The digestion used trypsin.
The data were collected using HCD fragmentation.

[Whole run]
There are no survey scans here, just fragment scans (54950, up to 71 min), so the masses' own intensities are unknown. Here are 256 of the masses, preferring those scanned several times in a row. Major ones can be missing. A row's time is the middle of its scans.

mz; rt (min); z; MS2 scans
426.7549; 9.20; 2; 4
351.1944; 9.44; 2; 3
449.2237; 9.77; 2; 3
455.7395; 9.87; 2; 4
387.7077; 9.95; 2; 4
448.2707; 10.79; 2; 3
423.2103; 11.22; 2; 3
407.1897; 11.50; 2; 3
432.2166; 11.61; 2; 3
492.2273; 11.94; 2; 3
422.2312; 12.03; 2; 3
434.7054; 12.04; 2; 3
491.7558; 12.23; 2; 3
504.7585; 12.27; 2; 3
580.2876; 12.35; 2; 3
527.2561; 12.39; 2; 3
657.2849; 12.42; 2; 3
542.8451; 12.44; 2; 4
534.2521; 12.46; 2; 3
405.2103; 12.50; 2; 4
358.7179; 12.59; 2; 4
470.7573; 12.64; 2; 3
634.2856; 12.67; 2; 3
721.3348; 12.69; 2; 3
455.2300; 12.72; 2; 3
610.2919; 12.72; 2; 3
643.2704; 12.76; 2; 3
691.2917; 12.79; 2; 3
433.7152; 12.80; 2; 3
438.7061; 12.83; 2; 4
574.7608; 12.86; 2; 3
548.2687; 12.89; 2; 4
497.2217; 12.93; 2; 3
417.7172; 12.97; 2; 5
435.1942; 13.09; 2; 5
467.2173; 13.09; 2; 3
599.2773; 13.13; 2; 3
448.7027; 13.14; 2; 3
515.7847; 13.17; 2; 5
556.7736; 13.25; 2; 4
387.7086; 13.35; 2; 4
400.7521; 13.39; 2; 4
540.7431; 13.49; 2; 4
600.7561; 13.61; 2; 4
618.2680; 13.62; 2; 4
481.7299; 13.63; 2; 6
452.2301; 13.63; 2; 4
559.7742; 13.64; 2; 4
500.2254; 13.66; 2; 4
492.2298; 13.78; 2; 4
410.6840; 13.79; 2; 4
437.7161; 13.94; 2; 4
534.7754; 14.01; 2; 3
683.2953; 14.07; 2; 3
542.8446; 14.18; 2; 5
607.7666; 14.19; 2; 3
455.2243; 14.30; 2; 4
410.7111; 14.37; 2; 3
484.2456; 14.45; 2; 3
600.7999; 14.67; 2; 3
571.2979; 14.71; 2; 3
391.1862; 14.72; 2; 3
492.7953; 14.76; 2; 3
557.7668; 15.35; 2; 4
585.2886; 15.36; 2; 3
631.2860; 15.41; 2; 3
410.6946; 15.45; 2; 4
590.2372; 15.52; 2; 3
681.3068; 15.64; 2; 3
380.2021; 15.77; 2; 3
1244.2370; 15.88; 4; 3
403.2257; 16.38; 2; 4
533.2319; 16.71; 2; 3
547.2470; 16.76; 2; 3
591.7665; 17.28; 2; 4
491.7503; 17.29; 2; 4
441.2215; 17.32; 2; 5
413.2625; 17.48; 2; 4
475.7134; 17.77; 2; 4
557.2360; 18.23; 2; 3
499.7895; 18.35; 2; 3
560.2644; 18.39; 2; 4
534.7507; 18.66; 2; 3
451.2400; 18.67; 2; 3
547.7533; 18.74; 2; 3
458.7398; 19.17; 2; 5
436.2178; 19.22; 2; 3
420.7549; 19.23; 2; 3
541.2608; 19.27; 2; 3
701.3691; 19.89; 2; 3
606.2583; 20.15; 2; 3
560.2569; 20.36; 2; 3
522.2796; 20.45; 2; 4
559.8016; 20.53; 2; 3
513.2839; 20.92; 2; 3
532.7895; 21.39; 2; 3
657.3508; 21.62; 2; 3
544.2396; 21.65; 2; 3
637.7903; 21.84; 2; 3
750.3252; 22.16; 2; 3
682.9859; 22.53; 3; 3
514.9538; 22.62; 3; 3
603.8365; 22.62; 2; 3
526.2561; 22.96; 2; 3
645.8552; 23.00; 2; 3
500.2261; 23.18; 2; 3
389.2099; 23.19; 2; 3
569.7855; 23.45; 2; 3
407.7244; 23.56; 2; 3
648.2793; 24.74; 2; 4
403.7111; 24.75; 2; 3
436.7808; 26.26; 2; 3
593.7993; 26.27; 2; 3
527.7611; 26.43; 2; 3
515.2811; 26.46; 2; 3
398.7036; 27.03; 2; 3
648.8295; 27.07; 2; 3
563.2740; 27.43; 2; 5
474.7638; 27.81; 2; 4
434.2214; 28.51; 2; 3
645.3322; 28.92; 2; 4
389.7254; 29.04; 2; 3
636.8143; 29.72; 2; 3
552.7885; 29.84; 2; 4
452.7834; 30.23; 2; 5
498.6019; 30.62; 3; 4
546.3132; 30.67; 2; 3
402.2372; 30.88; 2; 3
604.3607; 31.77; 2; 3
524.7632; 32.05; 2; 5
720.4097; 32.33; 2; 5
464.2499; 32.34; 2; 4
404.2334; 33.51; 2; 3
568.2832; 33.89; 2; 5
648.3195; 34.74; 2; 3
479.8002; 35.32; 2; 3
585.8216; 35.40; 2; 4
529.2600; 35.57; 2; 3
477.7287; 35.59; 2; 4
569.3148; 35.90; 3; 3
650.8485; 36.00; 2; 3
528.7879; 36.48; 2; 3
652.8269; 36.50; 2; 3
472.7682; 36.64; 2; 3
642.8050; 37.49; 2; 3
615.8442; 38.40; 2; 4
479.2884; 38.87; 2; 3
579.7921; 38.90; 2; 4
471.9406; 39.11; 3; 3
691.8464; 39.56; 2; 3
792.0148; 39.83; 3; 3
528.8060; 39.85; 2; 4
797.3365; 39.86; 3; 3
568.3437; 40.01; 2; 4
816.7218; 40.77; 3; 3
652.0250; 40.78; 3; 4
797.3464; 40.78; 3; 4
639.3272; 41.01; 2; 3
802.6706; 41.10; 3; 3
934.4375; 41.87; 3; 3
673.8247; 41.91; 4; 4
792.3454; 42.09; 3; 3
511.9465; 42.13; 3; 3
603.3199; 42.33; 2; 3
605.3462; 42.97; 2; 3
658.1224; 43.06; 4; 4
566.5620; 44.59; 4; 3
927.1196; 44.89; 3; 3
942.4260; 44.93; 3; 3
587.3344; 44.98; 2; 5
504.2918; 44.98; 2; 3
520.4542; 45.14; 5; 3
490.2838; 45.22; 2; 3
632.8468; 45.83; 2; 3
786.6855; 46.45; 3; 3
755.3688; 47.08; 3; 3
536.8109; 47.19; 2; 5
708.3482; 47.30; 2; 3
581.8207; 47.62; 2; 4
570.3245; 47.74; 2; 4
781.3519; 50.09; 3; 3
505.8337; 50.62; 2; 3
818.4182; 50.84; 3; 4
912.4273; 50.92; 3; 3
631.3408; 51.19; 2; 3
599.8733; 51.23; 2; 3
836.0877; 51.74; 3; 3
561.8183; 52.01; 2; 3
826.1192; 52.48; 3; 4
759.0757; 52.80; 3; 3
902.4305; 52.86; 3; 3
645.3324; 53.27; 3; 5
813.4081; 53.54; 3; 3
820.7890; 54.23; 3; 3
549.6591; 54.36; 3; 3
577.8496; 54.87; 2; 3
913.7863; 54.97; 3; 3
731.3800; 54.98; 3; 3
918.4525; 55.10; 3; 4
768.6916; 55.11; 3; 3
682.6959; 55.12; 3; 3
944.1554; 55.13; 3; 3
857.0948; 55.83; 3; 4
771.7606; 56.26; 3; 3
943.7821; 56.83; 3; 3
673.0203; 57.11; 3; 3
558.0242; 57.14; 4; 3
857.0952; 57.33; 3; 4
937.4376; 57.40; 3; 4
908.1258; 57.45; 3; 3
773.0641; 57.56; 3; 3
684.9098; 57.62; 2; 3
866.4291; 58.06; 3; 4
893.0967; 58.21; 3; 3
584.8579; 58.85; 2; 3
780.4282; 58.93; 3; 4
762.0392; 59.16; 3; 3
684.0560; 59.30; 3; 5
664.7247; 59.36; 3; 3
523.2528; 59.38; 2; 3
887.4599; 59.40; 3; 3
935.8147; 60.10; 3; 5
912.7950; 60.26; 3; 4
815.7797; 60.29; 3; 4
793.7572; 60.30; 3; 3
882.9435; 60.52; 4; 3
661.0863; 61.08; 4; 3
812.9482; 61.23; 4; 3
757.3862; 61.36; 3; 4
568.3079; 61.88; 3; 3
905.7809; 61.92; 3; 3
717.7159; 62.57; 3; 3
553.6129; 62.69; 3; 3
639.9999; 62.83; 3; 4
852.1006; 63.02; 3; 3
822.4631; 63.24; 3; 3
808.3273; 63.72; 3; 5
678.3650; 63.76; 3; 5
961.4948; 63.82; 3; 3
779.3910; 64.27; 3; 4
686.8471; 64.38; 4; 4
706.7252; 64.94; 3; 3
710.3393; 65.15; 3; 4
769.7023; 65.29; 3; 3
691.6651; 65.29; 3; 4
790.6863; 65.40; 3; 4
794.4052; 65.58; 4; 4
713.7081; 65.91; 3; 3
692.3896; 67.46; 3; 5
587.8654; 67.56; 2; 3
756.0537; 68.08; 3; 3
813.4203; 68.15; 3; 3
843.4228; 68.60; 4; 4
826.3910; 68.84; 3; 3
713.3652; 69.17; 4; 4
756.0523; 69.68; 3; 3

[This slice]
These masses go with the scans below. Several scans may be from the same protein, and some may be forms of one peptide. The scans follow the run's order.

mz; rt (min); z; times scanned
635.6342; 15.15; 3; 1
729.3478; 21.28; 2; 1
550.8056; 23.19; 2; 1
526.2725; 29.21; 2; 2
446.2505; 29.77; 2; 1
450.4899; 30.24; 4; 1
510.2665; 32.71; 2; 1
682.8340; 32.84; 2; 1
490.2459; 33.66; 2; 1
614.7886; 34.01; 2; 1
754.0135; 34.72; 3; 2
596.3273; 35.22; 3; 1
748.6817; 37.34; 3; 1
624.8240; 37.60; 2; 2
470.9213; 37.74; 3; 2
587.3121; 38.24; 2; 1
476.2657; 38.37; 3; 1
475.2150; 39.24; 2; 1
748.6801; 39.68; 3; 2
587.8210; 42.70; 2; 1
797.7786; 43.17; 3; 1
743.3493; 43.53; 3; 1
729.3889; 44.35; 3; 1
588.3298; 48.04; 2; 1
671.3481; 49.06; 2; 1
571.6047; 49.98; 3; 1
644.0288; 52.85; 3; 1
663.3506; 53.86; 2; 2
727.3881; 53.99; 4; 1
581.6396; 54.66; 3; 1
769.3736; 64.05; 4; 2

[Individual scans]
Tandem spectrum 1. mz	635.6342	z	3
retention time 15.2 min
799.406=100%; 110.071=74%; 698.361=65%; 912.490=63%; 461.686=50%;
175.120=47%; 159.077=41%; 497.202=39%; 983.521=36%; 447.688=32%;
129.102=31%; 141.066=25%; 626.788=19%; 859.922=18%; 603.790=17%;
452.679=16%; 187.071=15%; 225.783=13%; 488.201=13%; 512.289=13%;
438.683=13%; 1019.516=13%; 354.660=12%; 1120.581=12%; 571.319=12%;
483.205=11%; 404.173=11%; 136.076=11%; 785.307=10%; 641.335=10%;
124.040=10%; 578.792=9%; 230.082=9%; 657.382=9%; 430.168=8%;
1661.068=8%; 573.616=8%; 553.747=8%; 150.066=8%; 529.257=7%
Putative peptide: GEN[+0.9840]GHTSTHALTGETVHR
How sure: 0.90
Peak labels:
110.071,Imm-H
159.077,a2
175.120,y1
187.071,b2
452.679,b9-H2O++
461.686,b9++
488.201,b10-H2O++
497.202,b10++
512.289,y4
553.747,b11++
641.335,y5
698.361,y6
785.307,b8
799.406,y7
859.922,y16++
912.490,y8
983.521,y9
1120.581,y10

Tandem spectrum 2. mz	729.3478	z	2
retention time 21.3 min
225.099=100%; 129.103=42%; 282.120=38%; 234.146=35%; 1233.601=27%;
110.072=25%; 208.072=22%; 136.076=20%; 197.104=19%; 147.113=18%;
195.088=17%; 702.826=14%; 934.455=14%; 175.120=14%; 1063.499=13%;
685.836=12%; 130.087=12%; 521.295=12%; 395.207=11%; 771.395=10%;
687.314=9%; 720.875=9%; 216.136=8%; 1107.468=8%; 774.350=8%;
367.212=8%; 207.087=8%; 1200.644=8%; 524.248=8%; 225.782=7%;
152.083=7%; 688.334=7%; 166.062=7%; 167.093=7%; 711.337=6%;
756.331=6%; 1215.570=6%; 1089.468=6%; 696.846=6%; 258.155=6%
Putative peptide: SHGIEYSYSTVSK
How sure: 0.99
Peak labels:
110.072,Imm-H
129.103,y1-H2O
130.087,y1-NH3
136.076,Imm-Y
147.113,y1
167.093,int. HG-CO
195.088,int. HG
197.104,a2
207.087,b2-H2O
216.136,y2-H2O
225.099,b2
234.146,y2
282.120,b3
367.212,a4
395.207,b4
521.295,y5
524.248,b5
685.836,y12++
687.314,b6
756.331,b7-H2O
771.395,y7
774.350,b7
934.455,y8
1063.499,y9
1107.468,b10-H2O
1233.601,y11

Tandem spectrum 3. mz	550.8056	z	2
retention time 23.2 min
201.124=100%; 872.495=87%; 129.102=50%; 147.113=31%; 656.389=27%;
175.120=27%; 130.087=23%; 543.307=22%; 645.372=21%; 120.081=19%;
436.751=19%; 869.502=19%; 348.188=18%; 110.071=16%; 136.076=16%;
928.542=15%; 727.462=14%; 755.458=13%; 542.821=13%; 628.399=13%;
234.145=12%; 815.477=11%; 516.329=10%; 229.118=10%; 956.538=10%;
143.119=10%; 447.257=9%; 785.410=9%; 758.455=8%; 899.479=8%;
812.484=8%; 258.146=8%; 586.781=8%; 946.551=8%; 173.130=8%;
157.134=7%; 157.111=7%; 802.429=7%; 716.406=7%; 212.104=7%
Putative peptide: DIGGLENVKR
How sure: 0.99
From: Uncharacterized protein (CFC21_051143, A0A9R1G704)
Peak labels:
157.111,y1-H2O
175.120,y1
201.124,a2
229.118,b2
258.146,a3
436.751,y8++
516.329,y4
645.372,y5
758.455,y6
815.477,y7
872.495,y8

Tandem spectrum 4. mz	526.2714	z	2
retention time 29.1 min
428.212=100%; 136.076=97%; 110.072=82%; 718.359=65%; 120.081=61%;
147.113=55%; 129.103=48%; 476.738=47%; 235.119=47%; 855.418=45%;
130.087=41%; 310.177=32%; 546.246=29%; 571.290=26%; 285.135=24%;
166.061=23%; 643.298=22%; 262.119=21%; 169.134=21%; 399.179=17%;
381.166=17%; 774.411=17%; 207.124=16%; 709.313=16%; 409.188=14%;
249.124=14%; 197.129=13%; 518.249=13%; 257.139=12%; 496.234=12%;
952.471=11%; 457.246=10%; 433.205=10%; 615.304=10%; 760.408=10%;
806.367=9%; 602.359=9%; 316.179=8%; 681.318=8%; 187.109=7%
Putative peptide: VPHFNFYK
How sure: 0.99
Peak labels:
110.072,Imm-H
120.081,Imm-F
129.103,y1-H2O
130.087,y1-NH3
136.076,Imm-Y
147.113,y1
169.134,a2
197.129,b2
207.124,int. PH-CO
235.119,int. PH
257.139,int. HF-CO
262.119,int. FN
285.135,int. HF
310.177,y2
316.179,b3-H2O
399.179,int. HFN
409.188,int. FNF
428.212,y6++
457.246,y3
476.738,y7++
496.234,int. PHFN
546.246,int. HFNF
571.290,y4
643.298,int. PHFNF
718.359,y5
806.367,int. PHFNFY
855.418,y6
952.471,y7

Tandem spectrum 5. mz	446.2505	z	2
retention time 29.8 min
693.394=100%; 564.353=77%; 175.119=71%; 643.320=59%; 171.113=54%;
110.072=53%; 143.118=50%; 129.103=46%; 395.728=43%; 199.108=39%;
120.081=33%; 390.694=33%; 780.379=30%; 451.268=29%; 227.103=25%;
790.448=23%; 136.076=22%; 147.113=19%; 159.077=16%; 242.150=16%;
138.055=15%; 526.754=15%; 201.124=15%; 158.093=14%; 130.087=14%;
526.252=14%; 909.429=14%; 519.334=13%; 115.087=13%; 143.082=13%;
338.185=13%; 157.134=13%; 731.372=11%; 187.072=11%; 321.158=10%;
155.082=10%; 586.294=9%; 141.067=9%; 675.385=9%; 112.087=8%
Putative peptide: TPELLYR
How sure: 0.50
Next best: TPEILYR (0.50)
The I/L forms fit the peaks equally well.
Peak labels, assuming the first:
112.087,Imm-R-NH3
136.076,Imm-Y
158.093,y1-NH3
171.113,a2
175.119,y1
199.108,b2
227.103,int. PE
321.158,y2-NH3
338.185,y2
395.728,y6++
451.268,y3
564.353,y4
675.385,y5-H2O
693.394,y5
790.448,y6

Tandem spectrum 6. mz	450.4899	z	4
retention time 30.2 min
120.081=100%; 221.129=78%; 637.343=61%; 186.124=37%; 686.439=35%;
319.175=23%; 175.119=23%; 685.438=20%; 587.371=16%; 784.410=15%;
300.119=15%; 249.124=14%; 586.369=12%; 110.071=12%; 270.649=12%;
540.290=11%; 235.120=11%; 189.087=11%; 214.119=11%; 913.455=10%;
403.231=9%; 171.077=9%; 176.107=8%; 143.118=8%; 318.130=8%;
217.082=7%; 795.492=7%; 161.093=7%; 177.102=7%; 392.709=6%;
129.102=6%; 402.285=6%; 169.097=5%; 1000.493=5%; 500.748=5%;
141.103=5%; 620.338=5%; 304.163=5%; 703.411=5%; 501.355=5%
Putative peptide: FGAIPHGLSTDSDVVKR
How sure: 0.90
Peak labels:
110.071,Imm-H
120.081,Imm-F
175.119,y1
177.102,a2
402.285,y3
501.355,y4
703.411,y6
Probable second peptide in the scan: TFTSEFPHVER [z=3] - b2 249.124, y2 304.163, y3 403.231, y4 540.290, y5 637.343, y6 784.410, y7 913.455

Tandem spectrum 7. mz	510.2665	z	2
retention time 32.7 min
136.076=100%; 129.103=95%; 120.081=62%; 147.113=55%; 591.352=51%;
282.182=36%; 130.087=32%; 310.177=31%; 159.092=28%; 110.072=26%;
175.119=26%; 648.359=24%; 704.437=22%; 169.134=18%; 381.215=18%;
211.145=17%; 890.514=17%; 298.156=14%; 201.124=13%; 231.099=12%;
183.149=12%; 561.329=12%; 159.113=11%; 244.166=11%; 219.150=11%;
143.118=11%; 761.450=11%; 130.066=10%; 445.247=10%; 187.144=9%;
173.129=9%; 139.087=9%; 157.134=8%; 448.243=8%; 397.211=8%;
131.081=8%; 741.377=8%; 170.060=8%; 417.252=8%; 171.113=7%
Putative peptide: EELSLDSVK
How sure: 0.95
Peak labels:
129.103,y1-H2O
130.087,y1-NH3
147.113,y1
231.099,a2
448.243,y4
561.329,y5
648.359,y6
761.450,y7

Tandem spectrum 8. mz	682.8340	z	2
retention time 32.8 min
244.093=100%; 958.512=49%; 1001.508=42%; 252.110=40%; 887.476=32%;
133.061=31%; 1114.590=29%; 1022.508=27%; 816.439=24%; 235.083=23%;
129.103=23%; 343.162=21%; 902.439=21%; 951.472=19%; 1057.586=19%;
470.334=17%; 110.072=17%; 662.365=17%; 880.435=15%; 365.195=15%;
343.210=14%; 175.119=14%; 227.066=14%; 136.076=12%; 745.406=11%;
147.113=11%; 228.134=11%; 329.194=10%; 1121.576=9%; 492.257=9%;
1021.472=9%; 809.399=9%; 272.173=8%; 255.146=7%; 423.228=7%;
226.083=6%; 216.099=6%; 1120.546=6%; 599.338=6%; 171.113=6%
Putative peptide: DQVAAAM[+15.9949]GIYGPR
How sure: 0.99
From: Sedoheptulose-1,7-bisphosphatase, chloroplastic (P46285)
Peak labels:
136.076,Imm-Y
175.119,y1
216.099,a2
226.083,b2-H2O
227.066,b2-NH3
244.093,b2
255.146,y2-NH3
272.173,y2
329.194,y3
343.162,b3
492.257,y4
662.365,y6
745.406,y7-CH4SO
809.399,y7
816.439,y8-CH4SO
880.435,y8
887.476,y9-CH4SO
951.472,y9
958.512,y10-CH4SO
1022.508,y10
1057.586,y11-CH4SO
1121.576,y11

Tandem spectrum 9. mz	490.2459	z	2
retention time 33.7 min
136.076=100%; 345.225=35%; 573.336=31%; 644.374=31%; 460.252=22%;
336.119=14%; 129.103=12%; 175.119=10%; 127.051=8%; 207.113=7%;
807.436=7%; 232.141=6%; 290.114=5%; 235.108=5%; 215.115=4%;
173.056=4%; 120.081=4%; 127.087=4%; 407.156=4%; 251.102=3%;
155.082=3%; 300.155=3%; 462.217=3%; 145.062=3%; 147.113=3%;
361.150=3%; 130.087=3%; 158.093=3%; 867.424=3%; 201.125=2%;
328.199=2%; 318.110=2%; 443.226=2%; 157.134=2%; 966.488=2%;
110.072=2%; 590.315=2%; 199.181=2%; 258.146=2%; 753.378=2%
Putative peptide: GDYAIDIGR
How sure: 0.99
Peak labels:
136.076,Imm-Y
145.062,a2
158.093,y1-NH3
173.056,b2
175.119,y1
207.113,int. YA-CO
215.115,y2-NH3
232.141,y2
235.108,int. YA
300.155,int. AID
318.110,b3-H2O
328.199,y3-NH3
336.119,b3
345.225,y3
407.156,b4
443.226,y4-NH3
460.252,y4
573.336,y5
644.374,y6
807.436,y7

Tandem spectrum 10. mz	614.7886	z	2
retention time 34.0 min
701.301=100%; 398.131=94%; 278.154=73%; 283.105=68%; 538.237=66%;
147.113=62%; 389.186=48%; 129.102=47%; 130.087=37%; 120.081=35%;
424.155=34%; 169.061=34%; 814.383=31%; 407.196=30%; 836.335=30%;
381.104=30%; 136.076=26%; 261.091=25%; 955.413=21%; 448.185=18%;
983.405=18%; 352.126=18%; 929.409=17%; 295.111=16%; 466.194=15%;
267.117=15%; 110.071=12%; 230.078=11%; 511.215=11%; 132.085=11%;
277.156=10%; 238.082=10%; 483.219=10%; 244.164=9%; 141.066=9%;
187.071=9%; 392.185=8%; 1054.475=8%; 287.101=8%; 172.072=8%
Putative peptide: KGNDLYMEMK
How sure: 0.99
Peak labels:
129.102,y1-H2O
130.087,y1-NH3
136.076,Imm-Y
147.113,y1
172.072,int. GN
230.078,int. ND
261.091,int. ME
267.117,int. YM-CO
277.156,int. LY
278.154,y2
287.101,int. GND
295.111,int. YM
389.186,y3-H2O
392.185,int. DLY
407.196,y3
424.155,int. YME
538.237,y4
701.301,y5
814.383,y6
929.409,y7

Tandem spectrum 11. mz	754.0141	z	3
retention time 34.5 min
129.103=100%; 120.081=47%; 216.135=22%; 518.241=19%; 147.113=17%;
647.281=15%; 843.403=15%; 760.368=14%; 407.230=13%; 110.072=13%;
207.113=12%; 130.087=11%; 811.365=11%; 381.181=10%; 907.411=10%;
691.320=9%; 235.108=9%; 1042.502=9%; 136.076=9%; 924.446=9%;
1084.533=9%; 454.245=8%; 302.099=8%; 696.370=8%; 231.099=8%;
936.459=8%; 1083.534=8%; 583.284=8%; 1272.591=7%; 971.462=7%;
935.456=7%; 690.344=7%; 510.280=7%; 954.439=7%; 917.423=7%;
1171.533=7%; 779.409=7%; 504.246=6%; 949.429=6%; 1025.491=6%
Putative peptide: FSKFDEGLTEAQM[+15.9949]IEHM[+15.9949]SK
How sure: 0.99
Peak labels:
110.072,Imm-H
120.081,Imm-F
129.103,y1-H2O
130.087,y1-NH3
147.113,y1
207.113,a2
216.135,y2-H2O
231.099,int. TE
235.108,b2
302.099,int. DEG
381.181,y3
454.245,y4-CH4SO
504.246,b9-H2O++
510.280,b4
518.241,y4
583.284,y5-CH4SO
647.281,y5
696.370,y6-CH4SO
760.368,y6
811.365,b7
843.403,y7-CH4SO
907.411,y7
917.423,y16-CH4SO++
924.446,b8
949.429,y16++
971.462,y8-CH4SO
1025.491,b9
1042.502,y9-CH4SO
1272.591,y11-CH4SO

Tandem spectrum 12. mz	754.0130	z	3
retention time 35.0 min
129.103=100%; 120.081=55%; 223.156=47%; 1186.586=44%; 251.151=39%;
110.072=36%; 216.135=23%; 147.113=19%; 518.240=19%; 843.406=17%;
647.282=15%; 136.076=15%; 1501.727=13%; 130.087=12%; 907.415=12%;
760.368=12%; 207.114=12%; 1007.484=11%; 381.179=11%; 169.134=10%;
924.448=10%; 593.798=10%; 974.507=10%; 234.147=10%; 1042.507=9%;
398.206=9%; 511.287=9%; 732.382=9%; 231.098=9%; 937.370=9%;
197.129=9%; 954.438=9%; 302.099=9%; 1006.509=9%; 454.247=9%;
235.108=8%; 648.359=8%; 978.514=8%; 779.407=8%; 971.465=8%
Same precursor as scan 11. Shared peaks include that scan's b2, b8, y1, y3, y4, y5, y6 and y7.
Putative peptide: FSKFDEGLTEAQM[+15.9949]IEHM[+15.9949]SK
How sure: 0.99
Peak labels:
110.072,Imm-H
120.081,Imm-F
129.103,y1-H2O
130.087,y1-NH3
147.113,y1
207.114,a2
216.135,y2-H2O
234.147,y2
235.108,b2
302.099,int. DEG
381.179,y3
518.240,y4
647.282,y5
760.368,y6
843.406,y7-CH4SO
907.415,y7
924.448,b8
971.465,y8-CH4SO
1007.484,b9-H2O
1042.507,y9-CH4SO

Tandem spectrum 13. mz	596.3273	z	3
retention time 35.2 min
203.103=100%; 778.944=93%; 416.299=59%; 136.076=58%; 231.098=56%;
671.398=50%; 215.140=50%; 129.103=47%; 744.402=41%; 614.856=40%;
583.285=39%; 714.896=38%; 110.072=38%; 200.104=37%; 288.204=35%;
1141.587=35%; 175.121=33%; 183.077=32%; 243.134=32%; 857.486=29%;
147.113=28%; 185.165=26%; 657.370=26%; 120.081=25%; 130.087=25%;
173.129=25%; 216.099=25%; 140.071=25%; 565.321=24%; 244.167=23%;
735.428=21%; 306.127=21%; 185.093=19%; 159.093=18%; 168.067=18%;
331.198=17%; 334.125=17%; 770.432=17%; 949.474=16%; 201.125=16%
Putative peptide: TESQLVEVVDRDLRK
How sure: 0.99
Peak labels:
129.103,y1-H2O
130.087,y1-NH3
147.113,y1
203.103,a2
231.098,b2
416.299,y3
565.321,y9++
614.856,y10++
671.398,y11++
735.428,y12++
770.432,y13-NH3++
778.944,y13++

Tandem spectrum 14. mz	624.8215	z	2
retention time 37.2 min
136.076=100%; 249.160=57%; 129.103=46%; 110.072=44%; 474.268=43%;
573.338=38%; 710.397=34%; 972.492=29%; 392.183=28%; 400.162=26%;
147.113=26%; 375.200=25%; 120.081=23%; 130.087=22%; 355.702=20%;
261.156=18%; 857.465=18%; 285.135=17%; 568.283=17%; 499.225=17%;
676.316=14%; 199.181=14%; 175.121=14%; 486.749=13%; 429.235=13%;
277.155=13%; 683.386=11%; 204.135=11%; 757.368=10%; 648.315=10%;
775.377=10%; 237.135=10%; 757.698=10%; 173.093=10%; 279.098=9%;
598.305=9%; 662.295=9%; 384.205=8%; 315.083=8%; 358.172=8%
Putative peptide: LYDFHVVNGGK
How sure: 0.99
Peak labels:
110.072,Imm-H
120.081,Imm-F
129.103,y1-H2O
130.087,y1-NH3
136.076,Imm-Y
147.113,y1
204.135,y2
237.135,int. HV
249.160,a2
261.156,y3
277.155,b2
279.098,int. YD
285.135,int. FH
355.702,y7++
358.172,y4-NH3
375.200,y4
384.205,int. FHV
392.183,b3
400.162,int. DFH
429.235,y8++
474.268,y5
486.749,y9++
568.283,y10++
573.338,y6
648.315,a5
676.316,b5
710.397,y7
757.368,b6-H2O
775.377,b6
857.465,y8
972.492,y9

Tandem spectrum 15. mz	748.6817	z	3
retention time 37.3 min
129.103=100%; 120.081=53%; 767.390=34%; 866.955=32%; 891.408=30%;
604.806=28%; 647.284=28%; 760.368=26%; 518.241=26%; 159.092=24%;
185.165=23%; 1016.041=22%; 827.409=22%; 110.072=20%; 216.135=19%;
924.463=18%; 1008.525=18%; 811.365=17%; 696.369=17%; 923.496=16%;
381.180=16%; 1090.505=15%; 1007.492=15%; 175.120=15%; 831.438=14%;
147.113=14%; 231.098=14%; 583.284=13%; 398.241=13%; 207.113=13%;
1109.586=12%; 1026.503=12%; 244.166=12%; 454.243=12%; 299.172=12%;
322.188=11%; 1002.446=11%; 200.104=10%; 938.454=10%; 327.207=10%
Against scan 12, the neutral mass is about 15.99 Da lighter. Recurring here: scan 12's y1, y3, y4, y5 and y6. Moved by the same mass: that scan's y7 to 891.408.
Putative peptide: FSKFDEGLTEAQMIEHM[+15.9949]SK
How sure: 0.99
Peak labels:
110.072,Imm-H
120.081,Imm-F
129.103,y1-H2O
147.113,y1
207.113,a2
216.135,y2-H2O
381.180,y3
454.243,y4-CH4SO
518.241,y4
583.284,y5-CH4SO
647.284,y5
696.369,y6-CH4SO
760.368,y6
811.365,b7
827.409,y7-CH4SO
891.408,y7
1002.446,y8-NH3
1007.492,b9-H2O
1026.503,y9-CH4SO
1090.505,y9

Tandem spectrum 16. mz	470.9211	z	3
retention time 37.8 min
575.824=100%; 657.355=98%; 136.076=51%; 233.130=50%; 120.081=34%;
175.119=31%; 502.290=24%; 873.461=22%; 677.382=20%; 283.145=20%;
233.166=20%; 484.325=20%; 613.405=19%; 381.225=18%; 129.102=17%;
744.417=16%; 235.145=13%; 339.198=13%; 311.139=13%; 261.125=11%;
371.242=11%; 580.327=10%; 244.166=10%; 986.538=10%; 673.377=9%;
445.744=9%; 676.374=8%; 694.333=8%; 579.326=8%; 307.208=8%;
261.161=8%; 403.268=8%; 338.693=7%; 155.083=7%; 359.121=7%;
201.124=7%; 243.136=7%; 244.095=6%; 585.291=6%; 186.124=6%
Putative peptide: PYFLEAYRPVR
How sure: 0.99
From: a variant or close relative of Uncharacterized protein (CFC21_051143, A0A9R1G704)
Peak labels:
120.081,Imm-F
136.076,Imm-Y
175.119,y1
186.124,y3++
233.130,a2
233.166,int. FL-CO
243.136,int. LE
261.125,b2
261.161,int. FL
283.145,int. YF-CO
311.139,int. YF
371.242,y3
381.225,y6++
445.744,y7++
502.290,y8++
575.824,y9++
657.355,y10++
673.377,y5-NH3
744.417,y6-NH3
873.461,y7-NH3
986.538,y8-NH3

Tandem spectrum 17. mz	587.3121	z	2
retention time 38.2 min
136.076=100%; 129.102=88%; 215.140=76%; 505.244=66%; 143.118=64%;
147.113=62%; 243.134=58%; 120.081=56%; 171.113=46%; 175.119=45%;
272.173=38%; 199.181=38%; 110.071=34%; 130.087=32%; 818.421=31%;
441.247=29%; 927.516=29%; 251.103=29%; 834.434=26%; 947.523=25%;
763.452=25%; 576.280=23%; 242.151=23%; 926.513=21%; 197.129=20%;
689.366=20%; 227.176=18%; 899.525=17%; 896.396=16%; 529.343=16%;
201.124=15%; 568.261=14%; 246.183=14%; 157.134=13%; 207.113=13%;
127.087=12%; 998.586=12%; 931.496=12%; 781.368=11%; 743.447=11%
Putative peptide: ELLELAPM[+15.9949]NK
How sure: 0.98
Peak labels:
129.102,y1-H2O
130.087,y1-NH3
147.113,y1
215.140,a2
243.134,b2
441.247,y4-CH4SO
505.244,y4
576.280,y5
689.366,y6
931.496,y8

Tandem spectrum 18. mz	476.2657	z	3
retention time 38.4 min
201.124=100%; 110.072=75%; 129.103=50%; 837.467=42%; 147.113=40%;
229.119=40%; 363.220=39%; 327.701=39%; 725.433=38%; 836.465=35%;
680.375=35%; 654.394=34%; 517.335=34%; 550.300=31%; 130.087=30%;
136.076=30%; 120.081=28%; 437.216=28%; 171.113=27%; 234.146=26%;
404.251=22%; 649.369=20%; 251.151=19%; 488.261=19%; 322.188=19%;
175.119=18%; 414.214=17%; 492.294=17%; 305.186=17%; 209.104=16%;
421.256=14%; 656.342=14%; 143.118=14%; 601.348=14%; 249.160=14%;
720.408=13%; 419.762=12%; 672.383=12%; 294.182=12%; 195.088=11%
Putative peptide: LYHLEVALGHFK
How sure: 0.99
Peak labels:
110.072,Imm-H
120.081,Imm-F
129.103,y1-H2O
130.087,y1-NH3
136.076,Imm-Y
147.113,y1
249.160,a2
294.182,y2
414.214,b3
488.261,y4
601.348,y5
656.342,b5
672.383,y6

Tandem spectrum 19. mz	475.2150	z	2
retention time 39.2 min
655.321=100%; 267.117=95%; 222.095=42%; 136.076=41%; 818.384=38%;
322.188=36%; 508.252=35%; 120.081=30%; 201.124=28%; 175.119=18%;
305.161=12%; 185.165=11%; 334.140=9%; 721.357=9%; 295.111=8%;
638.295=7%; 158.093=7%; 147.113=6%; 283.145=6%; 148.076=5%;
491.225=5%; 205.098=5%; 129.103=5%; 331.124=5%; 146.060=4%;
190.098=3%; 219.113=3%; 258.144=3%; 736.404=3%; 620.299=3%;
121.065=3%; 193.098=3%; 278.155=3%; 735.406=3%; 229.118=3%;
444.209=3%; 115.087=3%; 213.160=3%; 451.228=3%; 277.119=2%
Putative peptide: MYFGEFR
How sure: 0.99
Peak labels:
120.081,Imm-F
136.076,Imm-Y
158.093,y1-NH3
175.119,y1
205.098,int. FG
267.117,a2
277.119,int. EF
295.111,b2
305.161,y2-NH3
322.188,y2
334.140,int. FGE
451.228,y3
491.225,y4-NH3
508.252,y4
638.295,y5-NH3
655.321,y5
818.384,y6

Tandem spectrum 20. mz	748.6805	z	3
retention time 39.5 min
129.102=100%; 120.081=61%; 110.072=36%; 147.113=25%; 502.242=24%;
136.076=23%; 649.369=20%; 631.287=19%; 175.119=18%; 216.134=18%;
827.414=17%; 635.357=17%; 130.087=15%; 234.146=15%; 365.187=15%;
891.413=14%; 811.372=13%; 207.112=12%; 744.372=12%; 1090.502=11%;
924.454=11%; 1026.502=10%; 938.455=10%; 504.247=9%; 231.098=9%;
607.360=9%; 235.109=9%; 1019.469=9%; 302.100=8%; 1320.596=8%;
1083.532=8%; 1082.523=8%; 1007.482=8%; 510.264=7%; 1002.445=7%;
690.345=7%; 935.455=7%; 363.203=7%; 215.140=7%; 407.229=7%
Same precursor as scan 15, but 2 min later. A modification may sit on another residue here, which would move the fragments between the two sites. Recurring here: that scan's b7, y1, y7 and y9.
Putative peptide: FSKFDEGLTEAQM[+15.9949]IEHMSK
How sure: 0.99
Peak labels:
110.072,Imm-H
120.081,Imm-F
129.102,y1-H2O
130.087,y1-NH3
147.113,y1
207.112,a2
215.140,int. LT
216.134,y2-H2O
231.098,int. TE
234.146,y2
235.109,b2
302.100,int. DEG
363.203,b3
365.187,y3
502.242,y4
504.247,b9-H2O++
631.287,y5
744.372,y6
811.372,b7
827.414,y7-CH4SO
891.413,y7
924.454,b8
1002.445,y8-NH3
1007.482,b9-H2O
1019.469,y8
1026.502,y9-CH4SO
1090.502,y9
1320.596,y11

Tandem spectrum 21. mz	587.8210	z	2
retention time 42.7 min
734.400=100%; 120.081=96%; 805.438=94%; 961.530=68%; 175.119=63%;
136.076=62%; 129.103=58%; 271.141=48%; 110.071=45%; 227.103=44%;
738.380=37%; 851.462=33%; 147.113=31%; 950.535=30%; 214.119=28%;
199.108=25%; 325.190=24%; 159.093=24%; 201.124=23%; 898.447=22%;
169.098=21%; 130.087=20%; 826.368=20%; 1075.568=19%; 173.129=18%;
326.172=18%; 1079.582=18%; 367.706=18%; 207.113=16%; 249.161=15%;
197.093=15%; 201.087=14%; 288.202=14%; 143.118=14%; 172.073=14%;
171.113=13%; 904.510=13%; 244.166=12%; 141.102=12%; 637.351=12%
Putative peptide: VNGVAPWYIR
How sure: 0.99
Peak labels:
136.076,Imm-Y
141.102,int. AP-CO
143.118,int. VA-CO
159.093,Imm-W
169.098,int. AP
171.113,int. VA
172.073,int. NG
175.119,y1
197.093,b2-NH3
214.119,b2
271.141,b3
288.202,y2
325.190,int. GVAP
367.706,y5++
637.351,y4
734.400,y5
805.438,y6
904.510,y7
961.530,y8
1075.568,y9

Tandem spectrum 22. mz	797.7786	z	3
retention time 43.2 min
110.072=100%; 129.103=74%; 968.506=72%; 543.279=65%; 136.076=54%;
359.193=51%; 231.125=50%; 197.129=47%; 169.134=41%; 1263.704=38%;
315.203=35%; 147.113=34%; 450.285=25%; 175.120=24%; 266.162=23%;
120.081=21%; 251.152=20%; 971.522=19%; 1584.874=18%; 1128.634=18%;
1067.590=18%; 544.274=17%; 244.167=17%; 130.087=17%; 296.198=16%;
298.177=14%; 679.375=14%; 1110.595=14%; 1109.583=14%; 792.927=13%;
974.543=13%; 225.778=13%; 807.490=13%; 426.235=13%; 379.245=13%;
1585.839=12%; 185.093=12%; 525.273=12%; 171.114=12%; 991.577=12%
Putative peptide: KHLAPFLPSHPVVPTGGIPSPDK
How sure: 0.99
Peak labels:
110.072,Imm-H
120.081,Imm-F
129.103,y1-H2O
130.087,y1-NH3
147.113,y1
169.134,int. PV-CO
171.114,int. GI
185.093,int. PS
197.129,int. PV
251.152,int. HL
266.162,b2
296.198,int. PVV
298.177,int. LPS
359.193,y3
379.245,b3
426.235,int. PTGGI
450.285,b4
525.273,y5-H2O
543.279,y5
792.927,y16++
807.490,b7
968.506,y10
971.522,y19++
974.543,b9-NH3
991.577,b9
1128.634,b10
1263.704,y13

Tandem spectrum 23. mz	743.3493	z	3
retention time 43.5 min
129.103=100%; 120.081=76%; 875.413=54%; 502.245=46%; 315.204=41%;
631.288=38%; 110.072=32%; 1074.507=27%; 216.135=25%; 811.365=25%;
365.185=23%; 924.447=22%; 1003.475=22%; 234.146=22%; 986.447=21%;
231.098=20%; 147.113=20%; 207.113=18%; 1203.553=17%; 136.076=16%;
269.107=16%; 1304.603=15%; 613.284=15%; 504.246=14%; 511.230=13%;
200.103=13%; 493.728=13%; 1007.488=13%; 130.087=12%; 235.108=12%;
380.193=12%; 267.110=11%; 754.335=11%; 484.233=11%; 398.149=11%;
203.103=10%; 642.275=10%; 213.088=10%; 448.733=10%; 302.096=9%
Compared with scan 20, the neutral mass is about 15.99 Da lighter. Recurring here: scan 20's b2, b7, b8, y1, y2, y3, y4 and y5. Shifted by that mass: that scan's y7 to 875.413, y8 to 1003.475, y9 to 1074.507, y11 to 1304.603.
Putative peptide: FSKFDEGLTEAQMIEHMSK
How sure: 0.99
Peak labels:
110.072,Imm-H
120.081,Imm-F
129.103,y1-H2O
130.087,y1-NH3
147.113,y1
200.103,int. AQ
203.103,int. TE-CO
207.113,a2
213.088,int. TE-H2O
216.135,y2-H2O
231.098,int. TE
234.146,y2
235.108,b2
267.110,int. EH
269.107,int. HM
302.096,int. DEG
365.185,y3
380.193,int. IEH
398.149,int. EHM
484.233,y4-H2O
493.728,y8-NH3++
502.245,y4
504.246,b9-H2O++
631.288,y5
754.335,b6
811.365,b7
875.413,y7
924.447,b8
986.447,y8-NH3
1003.475,y8
1007.488,b9-H2O
1074.507,y9
1203.553,y10
1304.603,y11

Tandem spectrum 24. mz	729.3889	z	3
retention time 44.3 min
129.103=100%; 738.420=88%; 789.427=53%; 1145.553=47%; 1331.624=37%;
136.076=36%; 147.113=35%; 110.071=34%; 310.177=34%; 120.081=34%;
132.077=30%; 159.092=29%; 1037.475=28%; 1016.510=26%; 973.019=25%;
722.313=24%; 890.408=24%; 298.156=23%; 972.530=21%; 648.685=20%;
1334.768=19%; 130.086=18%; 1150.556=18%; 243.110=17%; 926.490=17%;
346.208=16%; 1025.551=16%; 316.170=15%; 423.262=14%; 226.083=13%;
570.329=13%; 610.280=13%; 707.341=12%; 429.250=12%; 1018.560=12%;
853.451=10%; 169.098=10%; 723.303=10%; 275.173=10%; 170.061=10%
Putative peptide: NQPPAETNPVIVHPLEFAGR
How sure: 0.90
Peak labels:
110.071,Imm-H
120.081,Imm-F
226.083,b2-NH3
243.110,b2
648.685,y18+++
789.427,y7
926.490,y8
972.530,y18++
1025.551,y9
1334.768,y12

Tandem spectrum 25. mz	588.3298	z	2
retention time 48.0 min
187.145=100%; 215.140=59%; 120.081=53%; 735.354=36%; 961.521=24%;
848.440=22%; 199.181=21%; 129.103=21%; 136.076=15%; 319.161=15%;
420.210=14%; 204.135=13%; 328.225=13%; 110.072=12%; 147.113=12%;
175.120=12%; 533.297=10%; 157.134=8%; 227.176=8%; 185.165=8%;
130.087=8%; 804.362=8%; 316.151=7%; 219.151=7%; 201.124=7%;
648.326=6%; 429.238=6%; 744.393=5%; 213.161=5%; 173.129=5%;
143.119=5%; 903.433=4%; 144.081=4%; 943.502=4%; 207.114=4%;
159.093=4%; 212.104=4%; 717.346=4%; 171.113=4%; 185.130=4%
Putative peptide: TLLISDLTN[+0.9840]GK
How sure: 0.99
Peak labels:
129.103,y1-H2O
130.087,y1-NH3
147.113,y1
173.129,int. IS-CO
187.145,a2
199.181,int. LL-CO
201.124,int. IS
204.135,y2
215.140,b2
227.176,int. LL
316.151,y6-NH3++
319.161,y3
328.225,b3
420.210,y4
429.238,int. LISD
533.297,y5
648.326,y6
717.346,y7-H2O
735.354,y7
848.440,y8
943.502,y9-H2O
961.521,y9

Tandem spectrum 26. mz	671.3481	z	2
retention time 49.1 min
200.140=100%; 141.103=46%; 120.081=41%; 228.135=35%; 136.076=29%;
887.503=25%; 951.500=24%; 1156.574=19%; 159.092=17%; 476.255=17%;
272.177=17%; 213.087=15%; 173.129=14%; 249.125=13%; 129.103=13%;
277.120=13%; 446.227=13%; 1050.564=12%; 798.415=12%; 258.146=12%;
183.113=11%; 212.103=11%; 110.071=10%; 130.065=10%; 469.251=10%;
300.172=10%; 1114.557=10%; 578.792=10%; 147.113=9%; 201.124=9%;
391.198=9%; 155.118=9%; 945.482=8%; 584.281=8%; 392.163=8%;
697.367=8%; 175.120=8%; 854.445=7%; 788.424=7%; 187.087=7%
Putative peptide: NIYPFM[+15.9949]VNLSK
How sure: 0.90
Peak labels:
120.081,Imm-F
129.103,y1-H2O
136.076,Imm-Y
147.113,y1
173.129,int. LS-CO
183.113,int. LS-H2O
200.140,a2
201.124,int. LS
228.135,b2
391.198,b3
392.163,int. PFM[+15.9949]
476.255,y8++
854.445,y7
887.503,y8-CH4SO
951.500,y8
1050.564,y9-CH4SO
1114.557,y9
Probable second peptide in the scan: IWSLGSPDPNFTLDGHQK [z=3] - b2 300.172, y4 469.251, y5 584.281, y6 697.367, y7 798.415, y8 945.482, y10 1156.574

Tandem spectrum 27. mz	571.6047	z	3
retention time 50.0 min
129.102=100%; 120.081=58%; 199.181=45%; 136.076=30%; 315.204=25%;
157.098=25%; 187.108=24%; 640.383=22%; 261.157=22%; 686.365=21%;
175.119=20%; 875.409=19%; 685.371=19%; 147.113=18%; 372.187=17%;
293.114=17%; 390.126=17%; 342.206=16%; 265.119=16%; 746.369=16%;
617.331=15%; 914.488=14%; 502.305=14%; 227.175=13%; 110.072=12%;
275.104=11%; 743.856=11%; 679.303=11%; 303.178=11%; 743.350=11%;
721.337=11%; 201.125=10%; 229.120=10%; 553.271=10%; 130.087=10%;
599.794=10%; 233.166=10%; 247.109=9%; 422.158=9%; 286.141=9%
Putative peptide: GVEYEFIEEDLQNK
How sure: 0.99
Peak labels:
120.081,Imm-F
129.102,a2
130.087,y1-NH3
136.076,Imm-Y
147.113,y1
157.098,b2
201.125,int. VE-CO
229.120,int. VE
261.157,y2
265.119,int. EY-CO
275.104,int. EY-H2O
286.141,b3
293.114,int. EY
372.187,y3-NH3
422.158,int. EYE
502.305,y4
553.271,int. YEFI
617.331,y5
746.369,y6
875.409,y7

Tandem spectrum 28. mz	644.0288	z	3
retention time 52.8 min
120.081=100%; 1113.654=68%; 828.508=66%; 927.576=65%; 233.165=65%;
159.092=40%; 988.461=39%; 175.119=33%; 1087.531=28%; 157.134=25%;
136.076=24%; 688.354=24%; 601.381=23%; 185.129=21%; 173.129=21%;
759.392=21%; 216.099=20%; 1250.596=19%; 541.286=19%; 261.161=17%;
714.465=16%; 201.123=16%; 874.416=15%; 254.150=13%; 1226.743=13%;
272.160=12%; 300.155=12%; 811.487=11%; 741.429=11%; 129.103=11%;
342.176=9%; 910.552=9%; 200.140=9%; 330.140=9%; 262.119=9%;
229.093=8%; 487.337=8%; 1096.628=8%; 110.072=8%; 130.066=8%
Putative peptide: IFNTNNLWVNLNAIKR
How sure: 0.99
Peak labels:
120.081,Imm-F
157.134,int. AI-CO
159.092,Imm-W
175.119,y1
185.129,int. AI
200.140,y3-NH3++
216.099,int. NT
229.093,int. NN
233.165,a2
261.161,b2
262.119,int. FN
330.140,int. NTN
342.176,int. NNL
487.337,y4
601.381,y5
714.465,y6
811.487,y7-NH3
828.508,y7
910.552,y8-NH3
927.576,y8
1096.628,y9-NH3
1113.654,y9
1226.743,y10

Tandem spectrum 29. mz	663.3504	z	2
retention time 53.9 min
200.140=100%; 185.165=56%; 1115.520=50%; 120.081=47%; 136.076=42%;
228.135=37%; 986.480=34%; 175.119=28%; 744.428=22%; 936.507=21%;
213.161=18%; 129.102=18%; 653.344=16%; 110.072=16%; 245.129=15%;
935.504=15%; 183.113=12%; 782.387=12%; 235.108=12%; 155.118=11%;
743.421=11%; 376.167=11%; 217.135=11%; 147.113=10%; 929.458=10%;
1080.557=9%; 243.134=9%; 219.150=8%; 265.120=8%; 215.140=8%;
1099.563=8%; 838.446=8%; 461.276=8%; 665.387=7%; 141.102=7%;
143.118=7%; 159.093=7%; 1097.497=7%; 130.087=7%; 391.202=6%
Compared with scan 26, the neutral mass is about 16.00 Da lighter. Shared peaks include that scan's b2, b3 and y1. Moved by the same mass: scan 26's y7 to 838.446, y8 to 935.504.
Putative peptide: NIYPFMVNLSK
How sure: 0.99
Peak labels:
120.081,Imm-F
129.102,y1-H2O
130.087,y1-NH3
136.076,Imm-Y
147.113,y1
200.140,a2
228.135,b2
391.202,b3
461.276,y4
838.446,y7
935.504,y8
1080.557,y9-H2O

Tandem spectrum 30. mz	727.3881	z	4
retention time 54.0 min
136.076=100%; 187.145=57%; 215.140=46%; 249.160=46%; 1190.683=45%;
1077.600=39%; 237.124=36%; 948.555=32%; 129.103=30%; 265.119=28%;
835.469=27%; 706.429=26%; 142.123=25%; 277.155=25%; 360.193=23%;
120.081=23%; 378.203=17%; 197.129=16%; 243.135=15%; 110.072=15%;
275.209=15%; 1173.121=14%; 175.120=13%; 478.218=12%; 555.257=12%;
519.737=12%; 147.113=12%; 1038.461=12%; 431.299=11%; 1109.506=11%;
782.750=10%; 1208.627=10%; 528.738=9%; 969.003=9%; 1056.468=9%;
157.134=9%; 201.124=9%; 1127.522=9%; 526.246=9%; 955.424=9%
Putative peptide: ITYIAPAGHYSLNDTVLELEFQGVKK
How sure: 0.90
Peak labels:
110.072,Imm-H
120.081,Imm-F
129.103,y1-H2O
136.076,Imm-Y
147.113,y1
187.145,a2
197.129,b2-H2O
201.124,int. SL
215.140,b2
237.124,int. TY-CO
243.135,int. LE
249.160,int. YI-CO
265.119,int. TY
275.209,y2
277.155,int. YI
360.193,b3-H2O
378.203,b3
431.299,y4
526.246,int. PAGHY
706.429,y6
835.469,y7
948.555,y8
1077.600,y9
1173.121,y21++
1190.683,y10
1208.627,y22++

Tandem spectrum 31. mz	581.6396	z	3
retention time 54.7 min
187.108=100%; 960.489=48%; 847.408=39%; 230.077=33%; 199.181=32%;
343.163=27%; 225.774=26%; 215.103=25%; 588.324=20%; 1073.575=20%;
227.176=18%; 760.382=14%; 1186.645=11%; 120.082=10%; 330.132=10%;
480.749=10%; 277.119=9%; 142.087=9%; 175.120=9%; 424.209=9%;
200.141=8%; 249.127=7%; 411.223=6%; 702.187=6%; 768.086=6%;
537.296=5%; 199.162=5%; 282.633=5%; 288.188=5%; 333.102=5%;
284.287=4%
Putative peptide: DVDNILILSGDHLYR
How sure: 0.99
Peak labels:
175.120,y1
187.108,a2
199.181,int. IL-CO
215.103,b2
227.176,int. IL
230.077,int. DN
330.132,b3
343.163,int. DNI
424.209,y7++
480.749,y8++
537.296,y9++
588.324,y4
760.382,y6
847.408,y7
960.489,y8
1073.575,y9
1186.645,y10

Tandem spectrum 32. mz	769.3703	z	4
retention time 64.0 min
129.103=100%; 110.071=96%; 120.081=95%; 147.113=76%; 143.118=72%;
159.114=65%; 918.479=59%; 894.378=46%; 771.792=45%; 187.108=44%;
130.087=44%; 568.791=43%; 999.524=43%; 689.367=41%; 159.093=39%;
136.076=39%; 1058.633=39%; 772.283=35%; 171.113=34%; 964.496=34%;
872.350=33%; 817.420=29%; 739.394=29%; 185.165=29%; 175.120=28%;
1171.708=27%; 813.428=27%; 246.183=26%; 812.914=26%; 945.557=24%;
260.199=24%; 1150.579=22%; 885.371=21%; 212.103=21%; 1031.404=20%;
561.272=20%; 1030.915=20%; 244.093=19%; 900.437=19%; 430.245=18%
Putative peptide: NEGFVEVLAAQQSPENPNWFQGTADAVR
How sure: 0.60
Next best: another sequence or form (0.40)
Peak labels:
120.081,Imm-F
159.093,Imm-W
175.120,y1
244.093,b2
689.367,y7
817.420,y8
964.496,y9
1150.579,y10

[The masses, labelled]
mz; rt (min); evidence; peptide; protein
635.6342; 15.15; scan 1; GEN[+0.9840]GHTSTHALTGETVHR; -
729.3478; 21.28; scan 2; SHGIEYSYSTVSK; -
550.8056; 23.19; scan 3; DIGGLENVKR; Uncharacterized protein (A0A9R1G704)
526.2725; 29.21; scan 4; VPHFNFYK; -
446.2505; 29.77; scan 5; TPELLYR (I or L uncertain); -
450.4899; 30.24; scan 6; FGAIPHGLSTDSDVVKR; -
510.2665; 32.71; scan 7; EELSLDSVK; -
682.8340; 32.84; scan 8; DQVAAAM[+15.9949]GIYGPR; Sedoheptulose-1,7-bisphosphatase, chloroplastic (P46285)
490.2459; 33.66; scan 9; GDYAIDIGR; -
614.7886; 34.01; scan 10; KGNDLYMEMK; -
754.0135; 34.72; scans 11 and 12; FSKFDEGLTEAQM[+15.9949]IEHM[+15.9949]SK; -
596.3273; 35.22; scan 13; TESQLVEVVDRDLRK; -
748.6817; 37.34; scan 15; FSKFDEGLTEAQMIEHM[+15.9949]SK; -
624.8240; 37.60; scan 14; LYDFHVVNGGK; -
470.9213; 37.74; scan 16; PYFLEAYRPVR; a variant or close relative of Uncharacterized protein (A0A9R1G704)
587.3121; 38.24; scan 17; ELLELAPM[+15.9949]NK; -
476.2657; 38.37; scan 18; LYHLEVALGHFK; -
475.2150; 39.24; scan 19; MYFGEFR; -
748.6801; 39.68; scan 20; FSKFDEGLTEAQM[+15.9949]IEHMSK; -
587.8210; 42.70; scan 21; VNGVAPWYIR; -
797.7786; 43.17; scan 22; KHLAPFLPSHPVVPTGGIPSPDK; -
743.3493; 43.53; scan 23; FSKFDEGLTEAQMIEHMSK; -
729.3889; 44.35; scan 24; NQPPAETNPVIVHPLEFAGR; -
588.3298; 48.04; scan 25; TLLISDLTN[+0.9840]GK; -
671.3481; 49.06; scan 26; NIYPFM[+15.9949]VNLSK; -
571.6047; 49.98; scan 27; GVEYEFIEEDLQNK; -
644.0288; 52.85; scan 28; IFNTNNLWVNLNAIKR; -
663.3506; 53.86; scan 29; NIYPFMVNLSK; -
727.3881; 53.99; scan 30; ITYIAPAGHYSLNDTVLELEFQGVKK; -
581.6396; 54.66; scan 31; DVDNILILSGDHLYR; -
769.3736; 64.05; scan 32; NEGFVEVLAAQQSPENPNWFQGTADAVR (uncertain); -

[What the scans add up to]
- Scans 3 and 16: 2 peptides of Uncharacterized protein (CFC21_051143, A0A9R1G704) or of its close relatives.